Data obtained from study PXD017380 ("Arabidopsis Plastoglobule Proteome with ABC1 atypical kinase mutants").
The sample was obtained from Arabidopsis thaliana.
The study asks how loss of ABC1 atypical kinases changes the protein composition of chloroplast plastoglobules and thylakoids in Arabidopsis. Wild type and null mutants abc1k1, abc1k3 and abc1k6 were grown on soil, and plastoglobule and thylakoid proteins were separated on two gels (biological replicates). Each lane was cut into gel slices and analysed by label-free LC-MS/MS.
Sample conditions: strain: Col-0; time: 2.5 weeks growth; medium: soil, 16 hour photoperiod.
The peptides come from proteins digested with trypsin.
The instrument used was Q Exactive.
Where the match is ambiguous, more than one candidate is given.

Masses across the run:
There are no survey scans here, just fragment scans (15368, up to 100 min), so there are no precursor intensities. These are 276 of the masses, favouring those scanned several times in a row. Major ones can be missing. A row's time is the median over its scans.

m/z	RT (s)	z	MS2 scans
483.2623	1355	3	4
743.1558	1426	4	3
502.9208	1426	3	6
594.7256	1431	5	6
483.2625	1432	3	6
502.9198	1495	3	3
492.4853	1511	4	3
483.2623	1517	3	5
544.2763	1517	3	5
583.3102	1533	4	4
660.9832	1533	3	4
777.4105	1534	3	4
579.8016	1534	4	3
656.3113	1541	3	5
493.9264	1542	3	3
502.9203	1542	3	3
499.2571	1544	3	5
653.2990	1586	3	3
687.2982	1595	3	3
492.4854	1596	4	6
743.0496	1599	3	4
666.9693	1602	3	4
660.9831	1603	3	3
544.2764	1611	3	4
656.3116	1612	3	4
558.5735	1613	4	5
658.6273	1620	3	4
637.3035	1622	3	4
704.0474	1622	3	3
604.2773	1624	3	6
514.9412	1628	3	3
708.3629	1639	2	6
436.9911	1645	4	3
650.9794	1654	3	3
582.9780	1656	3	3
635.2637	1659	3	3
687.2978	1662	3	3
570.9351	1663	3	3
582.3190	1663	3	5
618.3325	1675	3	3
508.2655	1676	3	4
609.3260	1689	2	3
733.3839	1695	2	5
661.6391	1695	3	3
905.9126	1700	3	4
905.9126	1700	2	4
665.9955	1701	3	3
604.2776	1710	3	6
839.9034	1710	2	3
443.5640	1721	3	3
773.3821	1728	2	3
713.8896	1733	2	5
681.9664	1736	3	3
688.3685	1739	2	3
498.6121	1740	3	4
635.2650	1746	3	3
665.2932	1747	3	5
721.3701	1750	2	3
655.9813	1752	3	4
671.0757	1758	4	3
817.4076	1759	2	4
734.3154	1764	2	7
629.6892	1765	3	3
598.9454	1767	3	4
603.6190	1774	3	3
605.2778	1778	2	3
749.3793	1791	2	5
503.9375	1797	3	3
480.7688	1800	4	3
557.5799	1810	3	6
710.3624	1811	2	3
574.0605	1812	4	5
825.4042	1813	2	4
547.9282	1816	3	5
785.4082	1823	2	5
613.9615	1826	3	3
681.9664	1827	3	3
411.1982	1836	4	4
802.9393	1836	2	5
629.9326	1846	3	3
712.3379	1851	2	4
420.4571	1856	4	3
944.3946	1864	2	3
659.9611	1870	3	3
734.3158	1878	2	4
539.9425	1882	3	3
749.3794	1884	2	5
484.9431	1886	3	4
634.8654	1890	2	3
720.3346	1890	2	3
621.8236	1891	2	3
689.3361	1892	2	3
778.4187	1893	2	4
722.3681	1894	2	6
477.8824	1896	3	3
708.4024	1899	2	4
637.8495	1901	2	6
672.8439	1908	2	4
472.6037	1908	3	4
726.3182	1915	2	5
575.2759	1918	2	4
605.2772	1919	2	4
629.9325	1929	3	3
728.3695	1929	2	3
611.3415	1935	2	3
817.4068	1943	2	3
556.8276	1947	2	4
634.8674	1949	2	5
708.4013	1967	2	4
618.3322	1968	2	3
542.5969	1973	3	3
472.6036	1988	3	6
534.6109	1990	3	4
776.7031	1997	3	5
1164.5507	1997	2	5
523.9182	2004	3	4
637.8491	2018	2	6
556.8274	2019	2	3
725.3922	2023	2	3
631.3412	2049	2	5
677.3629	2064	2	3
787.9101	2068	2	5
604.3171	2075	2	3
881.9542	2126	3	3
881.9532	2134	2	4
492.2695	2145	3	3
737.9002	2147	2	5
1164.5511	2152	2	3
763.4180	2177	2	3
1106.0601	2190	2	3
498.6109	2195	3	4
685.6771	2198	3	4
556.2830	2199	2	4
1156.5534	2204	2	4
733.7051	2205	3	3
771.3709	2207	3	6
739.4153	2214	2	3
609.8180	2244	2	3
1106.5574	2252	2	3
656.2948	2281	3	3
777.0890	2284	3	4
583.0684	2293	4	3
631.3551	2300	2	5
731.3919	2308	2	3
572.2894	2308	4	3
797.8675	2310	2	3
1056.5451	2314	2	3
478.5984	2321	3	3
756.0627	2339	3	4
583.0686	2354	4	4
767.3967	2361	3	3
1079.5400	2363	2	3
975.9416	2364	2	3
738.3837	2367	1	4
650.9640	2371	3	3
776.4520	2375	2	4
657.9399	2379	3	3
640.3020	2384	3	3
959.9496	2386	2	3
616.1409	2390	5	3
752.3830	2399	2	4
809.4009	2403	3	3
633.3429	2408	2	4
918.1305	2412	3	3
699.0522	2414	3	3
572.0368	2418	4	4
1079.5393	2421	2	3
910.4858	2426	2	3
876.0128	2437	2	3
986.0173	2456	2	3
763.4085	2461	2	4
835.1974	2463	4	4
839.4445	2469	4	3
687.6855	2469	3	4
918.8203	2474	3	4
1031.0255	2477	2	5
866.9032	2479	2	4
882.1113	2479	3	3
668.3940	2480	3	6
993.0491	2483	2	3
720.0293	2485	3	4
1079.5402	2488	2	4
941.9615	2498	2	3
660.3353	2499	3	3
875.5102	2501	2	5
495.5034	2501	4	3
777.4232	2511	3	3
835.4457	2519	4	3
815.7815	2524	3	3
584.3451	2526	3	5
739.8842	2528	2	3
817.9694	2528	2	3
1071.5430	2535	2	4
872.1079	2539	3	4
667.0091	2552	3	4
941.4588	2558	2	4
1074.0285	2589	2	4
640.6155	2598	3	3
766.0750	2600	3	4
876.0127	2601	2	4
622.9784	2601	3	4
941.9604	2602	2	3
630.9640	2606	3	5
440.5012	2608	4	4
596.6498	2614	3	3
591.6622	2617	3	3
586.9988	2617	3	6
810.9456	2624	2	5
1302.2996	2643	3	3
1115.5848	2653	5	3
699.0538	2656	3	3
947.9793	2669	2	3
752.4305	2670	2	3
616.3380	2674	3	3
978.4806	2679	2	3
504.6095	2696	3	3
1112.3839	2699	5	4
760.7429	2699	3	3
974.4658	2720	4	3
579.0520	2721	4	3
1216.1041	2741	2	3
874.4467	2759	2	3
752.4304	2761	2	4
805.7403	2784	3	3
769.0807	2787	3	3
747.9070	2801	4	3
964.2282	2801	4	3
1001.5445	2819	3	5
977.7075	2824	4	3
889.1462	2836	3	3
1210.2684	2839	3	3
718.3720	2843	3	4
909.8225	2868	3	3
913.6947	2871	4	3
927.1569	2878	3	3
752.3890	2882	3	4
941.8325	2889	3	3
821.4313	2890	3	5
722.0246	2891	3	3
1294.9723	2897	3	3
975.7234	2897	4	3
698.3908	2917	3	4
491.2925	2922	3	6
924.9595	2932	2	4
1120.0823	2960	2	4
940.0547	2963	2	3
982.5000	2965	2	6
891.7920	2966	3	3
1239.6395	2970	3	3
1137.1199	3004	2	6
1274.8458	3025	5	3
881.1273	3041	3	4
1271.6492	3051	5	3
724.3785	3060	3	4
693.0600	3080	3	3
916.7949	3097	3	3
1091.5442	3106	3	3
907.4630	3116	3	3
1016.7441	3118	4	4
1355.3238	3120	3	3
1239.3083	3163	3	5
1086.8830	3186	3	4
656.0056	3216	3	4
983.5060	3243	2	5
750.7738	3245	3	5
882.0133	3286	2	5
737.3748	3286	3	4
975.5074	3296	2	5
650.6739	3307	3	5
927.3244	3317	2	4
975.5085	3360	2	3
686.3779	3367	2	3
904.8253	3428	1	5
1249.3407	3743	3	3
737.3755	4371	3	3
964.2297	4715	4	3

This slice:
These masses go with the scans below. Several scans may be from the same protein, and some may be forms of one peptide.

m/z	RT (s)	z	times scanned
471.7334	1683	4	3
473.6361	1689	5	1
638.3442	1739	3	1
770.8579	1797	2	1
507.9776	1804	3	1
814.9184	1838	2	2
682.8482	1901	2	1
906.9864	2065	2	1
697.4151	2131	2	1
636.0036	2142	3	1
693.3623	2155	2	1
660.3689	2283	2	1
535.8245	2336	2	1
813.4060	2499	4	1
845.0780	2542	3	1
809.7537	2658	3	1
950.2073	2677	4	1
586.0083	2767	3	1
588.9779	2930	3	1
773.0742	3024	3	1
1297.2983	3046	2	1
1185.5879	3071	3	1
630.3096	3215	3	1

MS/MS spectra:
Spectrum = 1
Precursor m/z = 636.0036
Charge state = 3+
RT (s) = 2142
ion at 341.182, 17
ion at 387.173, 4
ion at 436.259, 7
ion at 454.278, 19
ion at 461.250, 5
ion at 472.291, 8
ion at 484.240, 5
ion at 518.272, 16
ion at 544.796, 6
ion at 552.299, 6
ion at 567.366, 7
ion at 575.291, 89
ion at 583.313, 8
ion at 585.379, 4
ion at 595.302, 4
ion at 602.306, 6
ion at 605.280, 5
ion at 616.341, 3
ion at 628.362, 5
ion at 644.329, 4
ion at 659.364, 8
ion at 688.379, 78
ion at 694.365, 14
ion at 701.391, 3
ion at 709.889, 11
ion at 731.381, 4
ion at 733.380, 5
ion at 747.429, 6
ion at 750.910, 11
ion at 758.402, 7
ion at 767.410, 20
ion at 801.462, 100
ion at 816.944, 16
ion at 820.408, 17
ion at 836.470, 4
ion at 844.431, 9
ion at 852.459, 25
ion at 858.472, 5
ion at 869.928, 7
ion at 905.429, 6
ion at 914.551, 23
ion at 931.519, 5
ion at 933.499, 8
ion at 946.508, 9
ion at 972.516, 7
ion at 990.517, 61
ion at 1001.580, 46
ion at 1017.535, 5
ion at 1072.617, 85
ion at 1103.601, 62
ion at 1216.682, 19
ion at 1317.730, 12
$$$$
Putative peptide: AMAVDTTILGLSKEEAEK, high
Labelled peaks: y10^2 at 552.299; y5 at 605.280; y12^2 at 659.364; y13-17^2 at 701.391; y13^2 at 709.889; y6 at 733.380; y14-18^2 at 758.402; y14^2 at 767.410; y15^2 at 816.944; y7 at 820.408; y16^2 at 852.459; y8 at 933.499; y9-18 at 972.516; y9 at 990.517; y10 at 1103.601; y11 at 1216.682; y12 at 1317.730

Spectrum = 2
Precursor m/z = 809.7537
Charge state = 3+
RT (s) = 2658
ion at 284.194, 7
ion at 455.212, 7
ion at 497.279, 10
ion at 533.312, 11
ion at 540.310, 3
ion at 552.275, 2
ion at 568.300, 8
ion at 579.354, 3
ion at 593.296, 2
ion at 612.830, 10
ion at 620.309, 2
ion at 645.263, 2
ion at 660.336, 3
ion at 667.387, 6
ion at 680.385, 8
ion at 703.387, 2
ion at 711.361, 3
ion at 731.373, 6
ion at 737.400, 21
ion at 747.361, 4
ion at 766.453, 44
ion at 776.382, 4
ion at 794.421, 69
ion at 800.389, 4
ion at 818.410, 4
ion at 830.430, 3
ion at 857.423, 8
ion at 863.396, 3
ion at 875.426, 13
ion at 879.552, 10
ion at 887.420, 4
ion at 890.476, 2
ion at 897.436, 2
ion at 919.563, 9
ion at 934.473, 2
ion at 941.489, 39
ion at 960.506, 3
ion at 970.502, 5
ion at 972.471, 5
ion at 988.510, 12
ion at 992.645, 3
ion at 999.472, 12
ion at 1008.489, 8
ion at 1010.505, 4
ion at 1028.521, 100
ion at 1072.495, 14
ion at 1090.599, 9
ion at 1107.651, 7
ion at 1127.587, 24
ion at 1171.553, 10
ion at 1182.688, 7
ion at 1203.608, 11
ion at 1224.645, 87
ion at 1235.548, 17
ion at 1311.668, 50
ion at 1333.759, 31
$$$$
Putative peptide: VLQFGDASGIQSPVSFGGFGSLTR, high
Labelled peaks: y5 at 533.312; y12^2 at 612.830; b6 at 660.336; y6 at 680.385; y14-18^2 at 711.361; b7 at 731.373; y7 at 737.400; y8 at 794.421; b8-18 at 800.389; b8 at 818.410; b9-18 at 857.423; b9 at 875.426; y9 at 941.489; b10-18 at 970.502; b10 at 988.510; y10-18 at 1010.505; y10 at 1028.521; y11 at 1127.587; b12 at 1203.608; y12 at 1224.645; y13 at 1311.668

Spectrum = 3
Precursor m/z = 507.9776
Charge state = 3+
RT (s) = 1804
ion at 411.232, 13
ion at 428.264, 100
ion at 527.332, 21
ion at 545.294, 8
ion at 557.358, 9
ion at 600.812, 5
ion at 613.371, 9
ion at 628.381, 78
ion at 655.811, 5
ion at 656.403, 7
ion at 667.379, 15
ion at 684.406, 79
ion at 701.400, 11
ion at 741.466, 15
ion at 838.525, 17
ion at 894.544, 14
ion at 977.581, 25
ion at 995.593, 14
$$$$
Putative peptide: KVLNTGAPITVPVGR, fairly high
Labelled peaks: y4 at 428.264; y5 at 527.332; b6 at 613.371; y6 at 628.381; b7-17 at 667.379; b7 at 684.406; y7 at 741.466; y8 at 838.525; b9 at 894.544; b10-18 at 977.581; b10 at 995.593

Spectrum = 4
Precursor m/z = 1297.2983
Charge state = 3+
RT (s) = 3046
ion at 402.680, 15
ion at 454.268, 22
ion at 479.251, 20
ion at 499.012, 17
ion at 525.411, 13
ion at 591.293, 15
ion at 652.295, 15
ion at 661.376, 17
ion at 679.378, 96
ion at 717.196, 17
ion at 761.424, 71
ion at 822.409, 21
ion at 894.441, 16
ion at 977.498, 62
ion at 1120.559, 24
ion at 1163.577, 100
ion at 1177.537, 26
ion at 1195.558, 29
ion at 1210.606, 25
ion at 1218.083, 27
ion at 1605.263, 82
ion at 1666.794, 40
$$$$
Putative peptide: none found

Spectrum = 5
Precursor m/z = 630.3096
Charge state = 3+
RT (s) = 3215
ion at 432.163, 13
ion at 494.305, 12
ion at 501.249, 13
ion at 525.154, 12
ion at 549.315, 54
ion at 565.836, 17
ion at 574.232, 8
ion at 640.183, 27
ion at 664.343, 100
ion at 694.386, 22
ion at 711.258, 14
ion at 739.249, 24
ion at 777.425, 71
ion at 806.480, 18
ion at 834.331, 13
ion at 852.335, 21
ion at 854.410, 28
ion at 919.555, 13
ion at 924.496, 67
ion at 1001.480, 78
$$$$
Putative peptide: DAEGQDVLLFIDNIFR plus an aluminium ion in place of three protons (+23.958 Da), site not determined, fairly high
Labelled peaks: b5 at 525.154; y4 at 549.315; b6 at 640.183; y5 at 664.343; a7 at 711.258; b7 at 739.249; y6 at 777.425; b8-18 at 834.331; b8 at 852.335; y7 at 924.496

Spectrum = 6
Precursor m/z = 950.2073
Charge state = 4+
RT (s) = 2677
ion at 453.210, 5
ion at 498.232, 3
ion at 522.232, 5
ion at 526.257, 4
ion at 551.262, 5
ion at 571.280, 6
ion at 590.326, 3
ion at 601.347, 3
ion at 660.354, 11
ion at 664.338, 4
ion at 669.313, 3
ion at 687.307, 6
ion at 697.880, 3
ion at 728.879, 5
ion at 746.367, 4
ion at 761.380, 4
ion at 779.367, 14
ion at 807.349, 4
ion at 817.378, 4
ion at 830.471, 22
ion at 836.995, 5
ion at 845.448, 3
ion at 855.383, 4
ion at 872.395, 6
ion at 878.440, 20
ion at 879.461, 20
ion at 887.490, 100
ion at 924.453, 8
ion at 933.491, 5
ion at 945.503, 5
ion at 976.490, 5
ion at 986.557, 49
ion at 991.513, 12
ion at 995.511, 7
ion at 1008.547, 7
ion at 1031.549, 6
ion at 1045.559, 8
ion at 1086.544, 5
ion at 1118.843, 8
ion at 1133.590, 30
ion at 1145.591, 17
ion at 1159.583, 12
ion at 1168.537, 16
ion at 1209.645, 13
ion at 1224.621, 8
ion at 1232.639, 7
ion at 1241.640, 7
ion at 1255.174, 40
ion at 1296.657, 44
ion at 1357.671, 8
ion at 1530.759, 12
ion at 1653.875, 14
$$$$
Putative peptide: ENINSFQGLLDGKYDDLSEQSFYM[+15.9949]VGGIDEVVAK via the M+1 peak, low
Labelled peaks: b4-18 at 453.210; y6 at 660.354; b6-18 at 687.307; y8 at 830.471; b8-18 at 872.395; y9 at 887.490; y10 at 986.557; y11 at 1133.590; b21-18^2 at 1168.537; y12 at 1296.657; y14 at 1530.759

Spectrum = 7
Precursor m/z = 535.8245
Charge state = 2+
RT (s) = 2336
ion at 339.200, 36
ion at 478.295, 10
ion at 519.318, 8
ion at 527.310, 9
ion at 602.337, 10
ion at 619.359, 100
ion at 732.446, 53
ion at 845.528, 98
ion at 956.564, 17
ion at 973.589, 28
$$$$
Putative peptide: PQIIPSIFR, high
Labelled peaks: y8-18^2 at 478.295; parent-17^2 at 527.310; y5-17 at 602.337; y5 at 619.359; y6 at 732.446; y7 at 845.528; y8-17 at 956.564; y8 at 973.589

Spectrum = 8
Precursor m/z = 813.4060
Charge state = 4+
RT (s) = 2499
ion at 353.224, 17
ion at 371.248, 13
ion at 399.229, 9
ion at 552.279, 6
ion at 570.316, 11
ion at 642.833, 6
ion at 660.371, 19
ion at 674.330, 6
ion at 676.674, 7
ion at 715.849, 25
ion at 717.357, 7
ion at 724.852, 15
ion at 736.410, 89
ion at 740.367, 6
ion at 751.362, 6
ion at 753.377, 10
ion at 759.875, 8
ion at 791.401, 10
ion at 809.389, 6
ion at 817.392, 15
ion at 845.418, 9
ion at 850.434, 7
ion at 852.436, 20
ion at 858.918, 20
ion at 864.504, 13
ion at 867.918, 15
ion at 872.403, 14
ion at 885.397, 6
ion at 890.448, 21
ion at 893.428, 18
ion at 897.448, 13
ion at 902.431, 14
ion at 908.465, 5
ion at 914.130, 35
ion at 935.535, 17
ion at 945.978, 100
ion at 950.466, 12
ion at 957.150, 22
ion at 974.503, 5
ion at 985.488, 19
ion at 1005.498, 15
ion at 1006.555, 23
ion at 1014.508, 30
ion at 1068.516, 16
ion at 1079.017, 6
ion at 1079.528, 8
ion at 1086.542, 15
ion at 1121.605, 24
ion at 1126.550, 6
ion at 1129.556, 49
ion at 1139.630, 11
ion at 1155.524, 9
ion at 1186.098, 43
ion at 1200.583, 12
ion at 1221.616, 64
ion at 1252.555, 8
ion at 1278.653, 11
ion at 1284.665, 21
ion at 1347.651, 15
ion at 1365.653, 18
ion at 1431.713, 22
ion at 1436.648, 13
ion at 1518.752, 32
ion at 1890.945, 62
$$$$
Putative peptide: SFFEANLALTEHPGAFSFYDAAKPIYTSR, high
Labelled peaks: y11^2 at 642.833; y18^3 at 676.674; y6 at 736.410; y13-17^2 at 751.362; y20^3 at 753.377; y13^2 at 759.875; b7 at 809.389; y23^3 at 852.436; y7 at 864.504; y24^3 at 890.448; y16^2 at 897.448; y25^3 at 914.130; y8 at 935.535; y17^2 at 945.978; y26^3 at 957.150; y18-18^2 at 1005.498; y9 at 1006.555; y18^2 at 1014.508; y19^2 at 1079.017; y19^2 isotope at 1079.528; y10 at 1121.605; y20^2 at 1129.556; y21^2 at 1186.098; y22^2 at 1221.616; y11 at 1284.665; y12 at 1431.713; y13 at 1518.752; y17 at 1890.945

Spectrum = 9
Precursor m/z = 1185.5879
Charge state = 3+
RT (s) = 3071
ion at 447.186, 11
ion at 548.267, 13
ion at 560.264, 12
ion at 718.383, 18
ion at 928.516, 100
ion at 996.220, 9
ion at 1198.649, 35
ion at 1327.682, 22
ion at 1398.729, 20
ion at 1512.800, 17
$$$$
Putative peptide: DTVMLGADYYETEAEVAALLAEGNVPIGIGENTK via the M+1 peak, low
Labelled peaks: b4 at 447.186; y5 at 548.267; b5 at 560.264; y7 at 718.383; y9 at 928.516; y12 at 1198.649; y13 at 1327.682; y14 at 1398.729

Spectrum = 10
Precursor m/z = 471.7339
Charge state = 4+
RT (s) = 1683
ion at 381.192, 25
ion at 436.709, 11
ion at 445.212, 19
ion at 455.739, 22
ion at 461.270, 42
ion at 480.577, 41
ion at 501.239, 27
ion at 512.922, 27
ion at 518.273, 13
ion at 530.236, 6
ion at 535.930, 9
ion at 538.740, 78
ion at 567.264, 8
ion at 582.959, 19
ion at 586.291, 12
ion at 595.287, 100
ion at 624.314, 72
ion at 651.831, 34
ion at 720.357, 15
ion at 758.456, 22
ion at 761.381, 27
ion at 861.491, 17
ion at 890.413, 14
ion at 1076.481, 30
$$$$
Putative peptide: M[+15.9949]LSPHILGEEHYNTAR, high
Labelled peaks: y6^2 at 381.192; y7-18^2 at 436.709; b4 at 445.212; y12^3 at 480.577; y13^3 at 512.922; b5-64 at 518.273; y9-17^2 at 530.236; y9^2 at 538.740; y10-18^2 at 586.291; y10^2 at 595.287; y5 at 624.314; y11^2 at 651.831; y12^2 at 720.357; y6 at 761.381; y7 at 890.413; y9 at 1076.481

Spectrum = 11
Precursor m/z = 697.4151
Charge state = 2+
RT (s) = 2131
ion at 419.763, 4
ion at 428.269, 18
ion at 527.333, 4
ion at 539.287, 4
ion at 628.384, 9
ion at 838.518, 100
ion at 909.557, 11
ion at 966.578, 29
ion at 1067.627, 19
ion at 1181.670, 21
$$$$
Relative to scan 3, the neutral mass is about 128.10 Da lighter. Shared peaks include scan 3's y4, y5, y6 and y8.
Putative peptide: VLNTGAPITVPVGR, high
Labelled peaks: y8^2 at 419.763; y4 at 428.269; y5 at 527.333; b6-17 at 539.287; y6 at 628.384; y8 at 838.518; y9 at 909.557; b10 at 966.578; y11 at 1067.627; y12 at 1181.670

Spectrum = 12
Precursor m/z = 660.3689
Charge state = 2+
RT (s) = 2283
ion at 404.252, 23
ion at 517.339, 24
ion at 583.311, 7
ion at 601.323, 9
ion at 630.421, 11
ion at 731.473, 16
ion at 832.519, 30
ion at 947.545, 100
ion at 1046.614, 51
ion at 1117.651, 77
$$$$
Compared with scan 1, this peptide measures about 586.27 Da lighter. Moved by the same mass: that scan's y9 to 404.252 (y4 here), y10 to 517.339 (y5 here), y11 to 630.421 (y6 here), y12 to 731.473 (y7 here).
Putative peptide: AMAVDTTILGLSK, high
Labelled peaks: y4 at 404.252; y5 at 517.339; y6 at 630.421; y7 at 731.473; y8 at 832.519; y9 at 947.545; y10 at 1046.614; y11 at 1117.651

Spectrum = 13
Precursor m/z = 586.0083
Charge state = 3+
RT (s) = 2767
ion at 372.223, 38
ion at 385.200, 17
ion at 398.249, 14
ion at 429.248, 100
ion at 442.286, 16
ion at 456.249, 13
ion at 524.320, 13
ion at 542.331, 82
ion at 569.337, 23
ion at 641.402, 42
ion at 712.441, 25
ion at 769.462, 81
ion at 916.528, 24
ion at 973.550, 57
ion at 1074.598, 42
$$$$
Putative peptide: ALGVDILTGFGAVLGPQK, high
Labelled peaks: y3 at 372.223; y4 at 429.248; b5 at 456.249; y5 at 542.331; b6 at 569.337; y6 at 641.402; y7 at 712.441; y8 at 769.462; y9 at 916.528; y10 at 973.550; y11 at 1074.598

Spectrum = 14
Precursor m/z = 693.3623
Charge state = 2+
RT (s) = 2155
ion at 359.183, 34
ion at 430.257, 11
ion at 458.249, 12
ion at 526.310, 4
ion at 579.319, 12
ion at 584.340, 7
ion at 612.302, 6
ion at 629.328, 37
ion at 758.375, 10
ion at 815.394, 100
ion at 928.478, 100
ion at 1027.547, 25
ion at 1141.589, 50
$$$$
Putative peptide: IMNVLGEPIDER, high
Labelled peaks: b4 at 458.249; y5-17 at 612.302; y5 at 629.328; y6 at 758.375; y7 at 815.394; y8 at 928.478; y9 at 1027.547; y10 at 1141.589

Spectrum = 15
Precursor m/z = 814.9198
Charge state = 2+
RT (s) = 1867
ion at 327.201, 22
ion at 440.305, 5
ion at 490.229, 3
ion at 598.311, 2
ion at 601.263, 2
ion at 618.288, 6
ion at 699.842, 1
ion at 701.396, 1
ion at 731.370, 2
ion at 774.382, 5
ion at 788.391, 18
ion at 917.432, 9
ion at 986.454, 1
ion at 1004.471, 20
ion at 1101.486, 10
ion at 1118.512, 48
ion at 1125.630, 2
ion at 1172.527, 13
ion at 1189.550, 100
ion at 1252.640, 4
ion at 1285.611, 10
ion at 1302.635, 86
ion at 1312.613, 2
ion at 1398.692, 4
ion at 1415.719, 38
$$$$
Putative peptide: NVIIANSEGIQEADR, high
Labelled peaks: b3 at 327.201; y4 at 490.229; y5-17 at 601.263; y5 at 618.288; y13-17^2 at 699.842; y6 at 731.370; y7 at 788.391; y8 at 917.432; y9-18 at 986.454; y9 at 1004.471; y10-17 at 1101.486; y10 at 1118.512; y11-17 at 1172.527; y11 at 1189.550; y12-17 at 1285.611; y12 at 1302.635; y13-17 at 1398.692; y13 at 1415.719

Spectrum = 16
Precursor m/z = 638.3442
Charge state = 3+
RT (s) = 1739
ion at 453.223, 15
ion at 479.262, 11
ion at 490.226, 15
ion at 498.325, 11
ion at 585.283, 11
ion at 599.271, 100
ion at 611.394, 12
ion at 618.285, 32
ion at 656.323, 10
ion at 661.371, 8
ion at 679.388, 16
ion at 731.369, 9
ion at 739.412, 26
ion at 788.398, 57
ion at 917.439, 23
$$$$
Compared with scan 15, this peptide measures about 284.19 Da heavier. The peaks in common include scan 15's y4, y5, y6, y7 and y8. Moved by the same mass: scan 15's b3 to 611.394 (b6 here).
Putative peptide: VGKNVIIANSEGIQEADR, fairly high
Labelled peaks: y4 at 490.226; b6 at 611.394; y5 at 618.285; y6 at 731.369; y7 at 788.398; y8 at 917.439

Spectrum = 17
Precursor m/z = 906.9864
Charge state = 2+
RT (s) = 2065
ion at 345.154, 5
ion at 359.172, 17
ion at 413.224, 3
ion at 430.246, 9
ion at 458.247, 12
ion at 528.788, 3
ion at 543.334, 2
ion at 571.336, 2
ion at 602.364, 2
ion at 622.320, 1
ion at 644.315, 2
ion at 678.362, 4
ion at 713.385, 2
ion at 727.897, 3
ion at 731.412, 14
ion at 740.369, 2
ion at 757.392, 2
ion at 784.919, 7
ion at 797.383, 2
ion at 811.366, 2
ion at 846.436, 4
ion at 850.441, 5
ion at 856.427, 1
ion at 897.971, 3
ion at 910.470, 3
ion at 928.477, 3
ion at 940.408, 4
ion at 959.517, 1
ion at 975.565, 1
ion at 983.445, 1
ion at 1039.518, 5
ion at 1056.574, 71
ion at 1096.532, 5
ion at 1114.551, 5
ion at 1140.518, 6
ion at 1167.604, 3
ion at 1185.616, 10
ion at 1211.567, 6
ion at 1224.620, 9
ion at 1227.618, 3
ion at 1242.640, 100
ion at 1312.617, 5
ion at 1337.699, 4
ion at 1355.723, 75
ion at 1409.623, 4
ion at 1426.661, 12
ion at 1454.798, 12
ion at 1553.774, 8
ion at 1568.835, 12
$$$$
Relative to scan 14, this peptide measures about 427.25 Da heavier. Recurring here: that scan's b4. Shifted by that mass: scan 14's y5 to 1056.574 (y9 here), y6 to 1185.616 (y10 here), y7 to 1242.640 (y11 here), y8 to 1355.723 (y12 here), y9 to 1454.798 (y13 here).
Putative peptide: IMNVLGEPIDERGEIK, high
Labelled peaks: b3 at 359.172; b4 at 458.247; y9^2 at 528.788; a5 at 543.334; b5 at 571.336; y5 at 602.364; y12^2 at 678.362; y6-18 at 713.385; y13^2 at 727.897; y6 at 731.412; b7-17 at 740.369; b7 at 757.392; y14^2 at 784.919; y7 at 846.436; y15^2 at 850.441; parent-18^2 at 897.971; y8 at 959.517; y9 at 1056.574; y10-18 at 1167.604; y10 at 1185.616; y11-18 at 1224.620; y11 at 1242.640; y12-18 at 1337.699; y12 at 1355.723; y13 at 1454.798; b14 at 1553.774; y14 at 1568.835
Likely also present: GITINTATVEYETENR (2+, m/z 905.95): y6 at 811.366; y7 at 940.408; y9 at 1140.518; y10 at 1211.567

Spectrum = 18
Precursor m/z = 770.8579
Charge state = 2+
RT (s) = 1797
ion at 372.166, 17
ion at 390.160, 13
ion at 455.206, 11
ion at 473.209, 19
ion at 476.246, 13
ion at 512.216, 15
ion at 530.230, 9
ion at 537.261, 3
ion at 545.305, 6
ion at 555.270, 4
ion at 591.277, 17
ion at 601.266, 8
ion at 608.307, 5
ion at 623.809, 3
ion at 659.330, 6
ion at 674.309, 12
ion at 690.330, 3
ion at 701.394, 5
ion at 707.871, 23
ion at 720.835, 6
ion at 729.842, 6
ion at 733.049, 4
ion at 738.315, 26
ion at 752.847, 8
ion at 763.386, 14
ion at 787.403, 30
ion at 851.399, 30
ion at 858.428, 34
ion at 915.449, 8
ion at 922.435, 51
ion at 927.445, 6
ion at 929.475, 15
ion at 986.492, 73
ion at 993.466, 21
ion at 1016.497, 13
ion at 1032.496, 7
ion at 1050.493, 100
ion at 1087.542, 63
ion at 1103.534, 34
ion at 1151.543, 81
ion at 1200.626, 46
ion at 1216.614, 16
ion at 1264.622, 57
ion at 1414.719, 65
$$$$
Putative peptide: EM[+15.9949]LTGAALM[+15.9949]DEATR, high
Labelled peaks: b3-18 at 372.166; b4-18 at 473.209; y4 at 476.246; b5-18 at 530.230; y5 at 591.277; b6-18 at 601.266; y12-18^2 at 623.809; y6 at 738.315; y7-64 at 787.403; y7 at 851.399; y8 at 922.435; y9-64 at 929.475; y10-64 at 986.492; y9 at 993.466; y10-18 at 1032.496; y10 at 1050.493; y11-64 at 1087.542; y11 at 1151.543; y12-64 at 1200.626; y12 at 1264.622

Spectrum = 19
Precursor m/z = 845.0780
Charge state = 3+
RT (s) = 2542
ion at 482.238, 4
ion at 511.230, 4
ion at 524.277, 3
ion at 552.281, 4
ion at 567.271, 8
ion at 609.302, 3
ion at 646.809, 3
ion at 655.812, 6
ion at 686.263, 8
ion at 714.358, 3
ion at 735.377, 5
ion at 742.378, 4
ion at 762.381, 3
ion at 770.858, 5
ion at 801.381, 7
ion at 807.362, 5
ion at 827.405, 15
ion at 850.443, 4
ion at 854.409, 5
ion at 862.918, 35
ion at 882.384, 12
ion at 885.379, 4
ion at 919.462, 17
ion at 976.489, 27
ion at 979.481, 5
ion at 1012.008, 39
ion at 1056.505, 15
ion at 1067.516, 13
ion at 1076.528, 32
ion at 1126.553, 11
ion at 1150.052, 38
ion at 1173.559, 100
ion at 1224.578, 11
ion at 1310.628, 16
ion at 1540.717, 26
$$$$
Compared with scan 8, this peptide measures about 717.38 Da lighter. Moved by the same mass, divided by the ion's charge: scan 8's y11 to 567.271 (y5 here), y13 to 801.381 (y7 here), y17 to 1173.559 (y11 here), y18^2 to 655.812 (y12^2 here), y20^2 to 770.858 (y14^2 here).
Putative peptide: SFFEANLALTEHPGAFSFYDAAK, high
Labelled peaks: y5 at 567.271; y12-18^2 at 646.809; y12^2 at 655.812; y6 at 714.358; y14^2 at 770.858; y7 at 801.381; y15^2 at 827.405; y16-17^2 at 854.409; y16^2 at 862.918; y17^2 at 919.462; y18^2 at 976.489; y19^2 at 1012.008; b19-18^2 at 1056.505; y20-18^2 at 1067.516; y20^2 at 1076.528; y21^2 at 1150.052; y11 at 1173.559; y12 at 1310.628; y14 at 1540.717

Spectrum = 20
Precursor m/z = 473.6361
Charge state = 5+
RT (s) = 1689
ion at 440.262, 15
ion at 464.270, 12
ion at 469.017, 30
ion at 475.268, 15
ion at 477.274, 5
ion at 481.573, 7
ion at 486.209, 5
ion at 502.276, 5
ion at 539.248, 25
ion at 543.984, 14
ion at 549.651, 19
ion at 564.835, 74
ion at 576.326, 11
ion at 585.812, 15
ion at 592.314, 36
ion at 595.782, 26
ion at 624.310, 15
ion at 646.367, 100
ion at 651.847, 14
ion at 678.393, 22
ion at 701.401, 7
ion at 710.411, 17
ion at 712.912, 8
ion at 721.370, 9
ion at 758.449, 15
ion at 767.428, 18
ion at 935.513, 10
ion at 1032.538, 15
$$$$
Putative peptide: no peptide assigned

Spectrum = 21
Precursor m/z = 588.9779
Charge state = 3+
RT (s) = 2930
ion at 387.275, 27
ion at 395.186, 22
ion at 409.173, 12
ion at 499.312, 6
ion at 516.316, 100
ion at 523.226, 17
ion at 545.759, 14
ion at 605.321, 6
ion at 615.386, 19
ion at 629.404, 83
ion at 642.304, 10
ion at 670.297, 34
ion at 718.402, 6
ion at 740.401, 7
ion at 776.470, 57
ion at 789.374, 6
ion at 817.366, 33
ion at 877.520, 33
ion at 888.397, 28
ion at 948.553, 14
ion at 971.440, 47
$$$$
Putative peptide: DGVHNFFATFIEVLR, high
Labelled peaks: y3 at 387.275; y4 at 516.316; b5 at 523.226; y5 at 629.404; a6 at 642.304; b6 at 670.297; y6 at 776.470; a7 at 789.374; b7 at 817.366; y7 at 877.520; b8 at 888.397; y8 at 948.553; b9-18 at 971.440

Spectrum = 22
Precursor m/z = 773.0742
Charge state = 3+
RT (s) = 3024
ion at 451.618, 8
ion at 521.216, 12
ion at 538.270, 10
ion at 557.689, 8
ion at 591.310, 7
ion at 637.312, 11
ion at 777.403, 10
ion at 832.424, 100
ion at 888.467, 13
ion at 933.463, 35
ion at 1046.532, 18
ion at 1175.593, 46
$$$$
Putative peptide: EMLSLVENLLEITPTISSGDR, low
Labelled peaks: y8 at 832.424; y9 at 933.463; y10 at 1046.532; y11 at 1175.593

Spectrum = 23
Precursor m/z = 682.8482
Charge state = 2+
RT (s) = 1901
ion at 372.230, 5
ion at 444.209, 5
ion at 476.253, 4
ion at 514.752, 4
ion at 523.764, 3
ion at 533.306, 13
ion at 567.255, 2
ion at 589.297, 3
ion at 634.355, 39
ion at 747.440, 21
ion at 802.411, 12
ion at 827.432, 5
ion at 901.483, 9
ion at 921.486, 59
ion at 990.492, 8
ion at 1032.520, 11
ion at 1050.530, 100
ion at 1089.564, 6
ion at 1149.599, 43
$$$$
Putative peptide: NTVEC[+71.0371]ITGTISR, fairly high
Labelled peaks: b4 at 444.209; y5 at 533.306; y6 at 634.355; y7 at 747.440; y8 at 921.486; y9-18 at 1032.520; y9 at 1050.530; y10 at 1149.599

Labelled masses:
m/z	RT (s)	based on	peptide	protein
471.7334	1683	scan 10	M[+15.9949]LSPHILGEEHYNTAR	At5g08670 (or a close relative)
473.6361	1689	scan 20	unassigned	-
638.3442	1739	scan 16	VGKNVIIANSEGIQEADR	ADG2
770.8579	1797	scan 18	EM[+15.9949]LTGAALM[+15.9949]DEATR	PGI1
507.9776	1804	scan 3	KVLNTGAPITVPVGR	At5g08670 (or a close relative)
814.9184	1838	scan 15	NVIIANSEGIQEADR	ADG2
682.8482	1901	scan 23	NTVEC[+71.0371]ITGTISR	At3g58610
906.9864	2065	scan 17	IMNVLGEPIDERGEIK	At5g08670 (or a close relative)
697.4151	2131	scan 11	VLNTGAPITVPVGR	At5g08670 (or a close relative)
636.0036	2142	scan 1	AMAVDTTILGLSKEEAEK	ADG2
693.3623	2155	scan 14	IMNVLGEPIDER	At5g08670 (or a close relative)
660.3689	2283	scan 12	AMAVDTTILGLSK	ADG2
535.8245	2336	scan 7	PQIIPSIFR	LCYB
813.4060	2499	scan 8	SFFEANLALTEHPGAFSFYDAAKPIYTSR	ADG2
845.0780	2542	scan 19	SFFEANLALTEHPGAFSFYDAAK	ADG2
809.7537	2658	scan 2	VLQFGDASGIQSPVSFGGFGSLTR	LCYB
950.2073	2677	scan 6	ENINSFQGLLDGKYDDLSEQSFYM[+15.9949]VGGIDEVVAK via the M+1 peak (uncertain)	At5g08670 (or a close relative), if the peptide is right
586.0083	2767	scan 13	ALGVDILTGFGAVLGPQK	LPD2
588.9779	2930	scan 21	DGVHNFFATFIEVLR	PGI1
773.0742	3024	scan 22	EMLSLVENLLEITPTISSGDR (uncertain)	HCAR, if the peptide is right
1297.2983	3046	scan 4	unassigned	-
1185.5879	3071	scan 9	DTVMLGADYYETEAEVAALLAEGNVPIGIGENTK via the M+1 peak (uncertain)	ADG2, if the peptide is right
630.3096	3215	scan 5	DAEGQDVLLFIDNIFR with an aluminium ion in place of three protons (+23.958 Da); the site is not settled	At5g08670 (or a close relative)

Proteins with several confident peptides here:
- Scans 1, 8, 12, 15, 16 and 19: 6 peptides of Glucose-1-phosphate adenylyltransferase large subunit 1, chloroplastic (ADG2, P55229). These scans cover residues 279-296, 358-386 and 479-496 of its 522 residues. Scan 9 may belong here too.
- Scans 2 and 7: 2 peptides of Lycopene beta/epsilon cyclase protein (LCYB, Q0WVA1). These scans cover residues 391-414 and 514-522 of its 585 residues.
- Scans 3, 5, 10, 11, 14 and 17: 6 peptides of ATP synthase subunit beta-1, mitochondrial (At5g08670, P83483). These scans cover residues 149-163, 169-184, 322-337 and 434-449 of its 556 residues. Each could also come from a close relative. Scan 6 may belong here too.
- Scans 18 and 21: 2 peptides of Glucose-6-phosphate isomerase 1, chloroplastic (PGI1, Q8H103). These scans cover residues 329-342 and 429-443 of its 613 residues.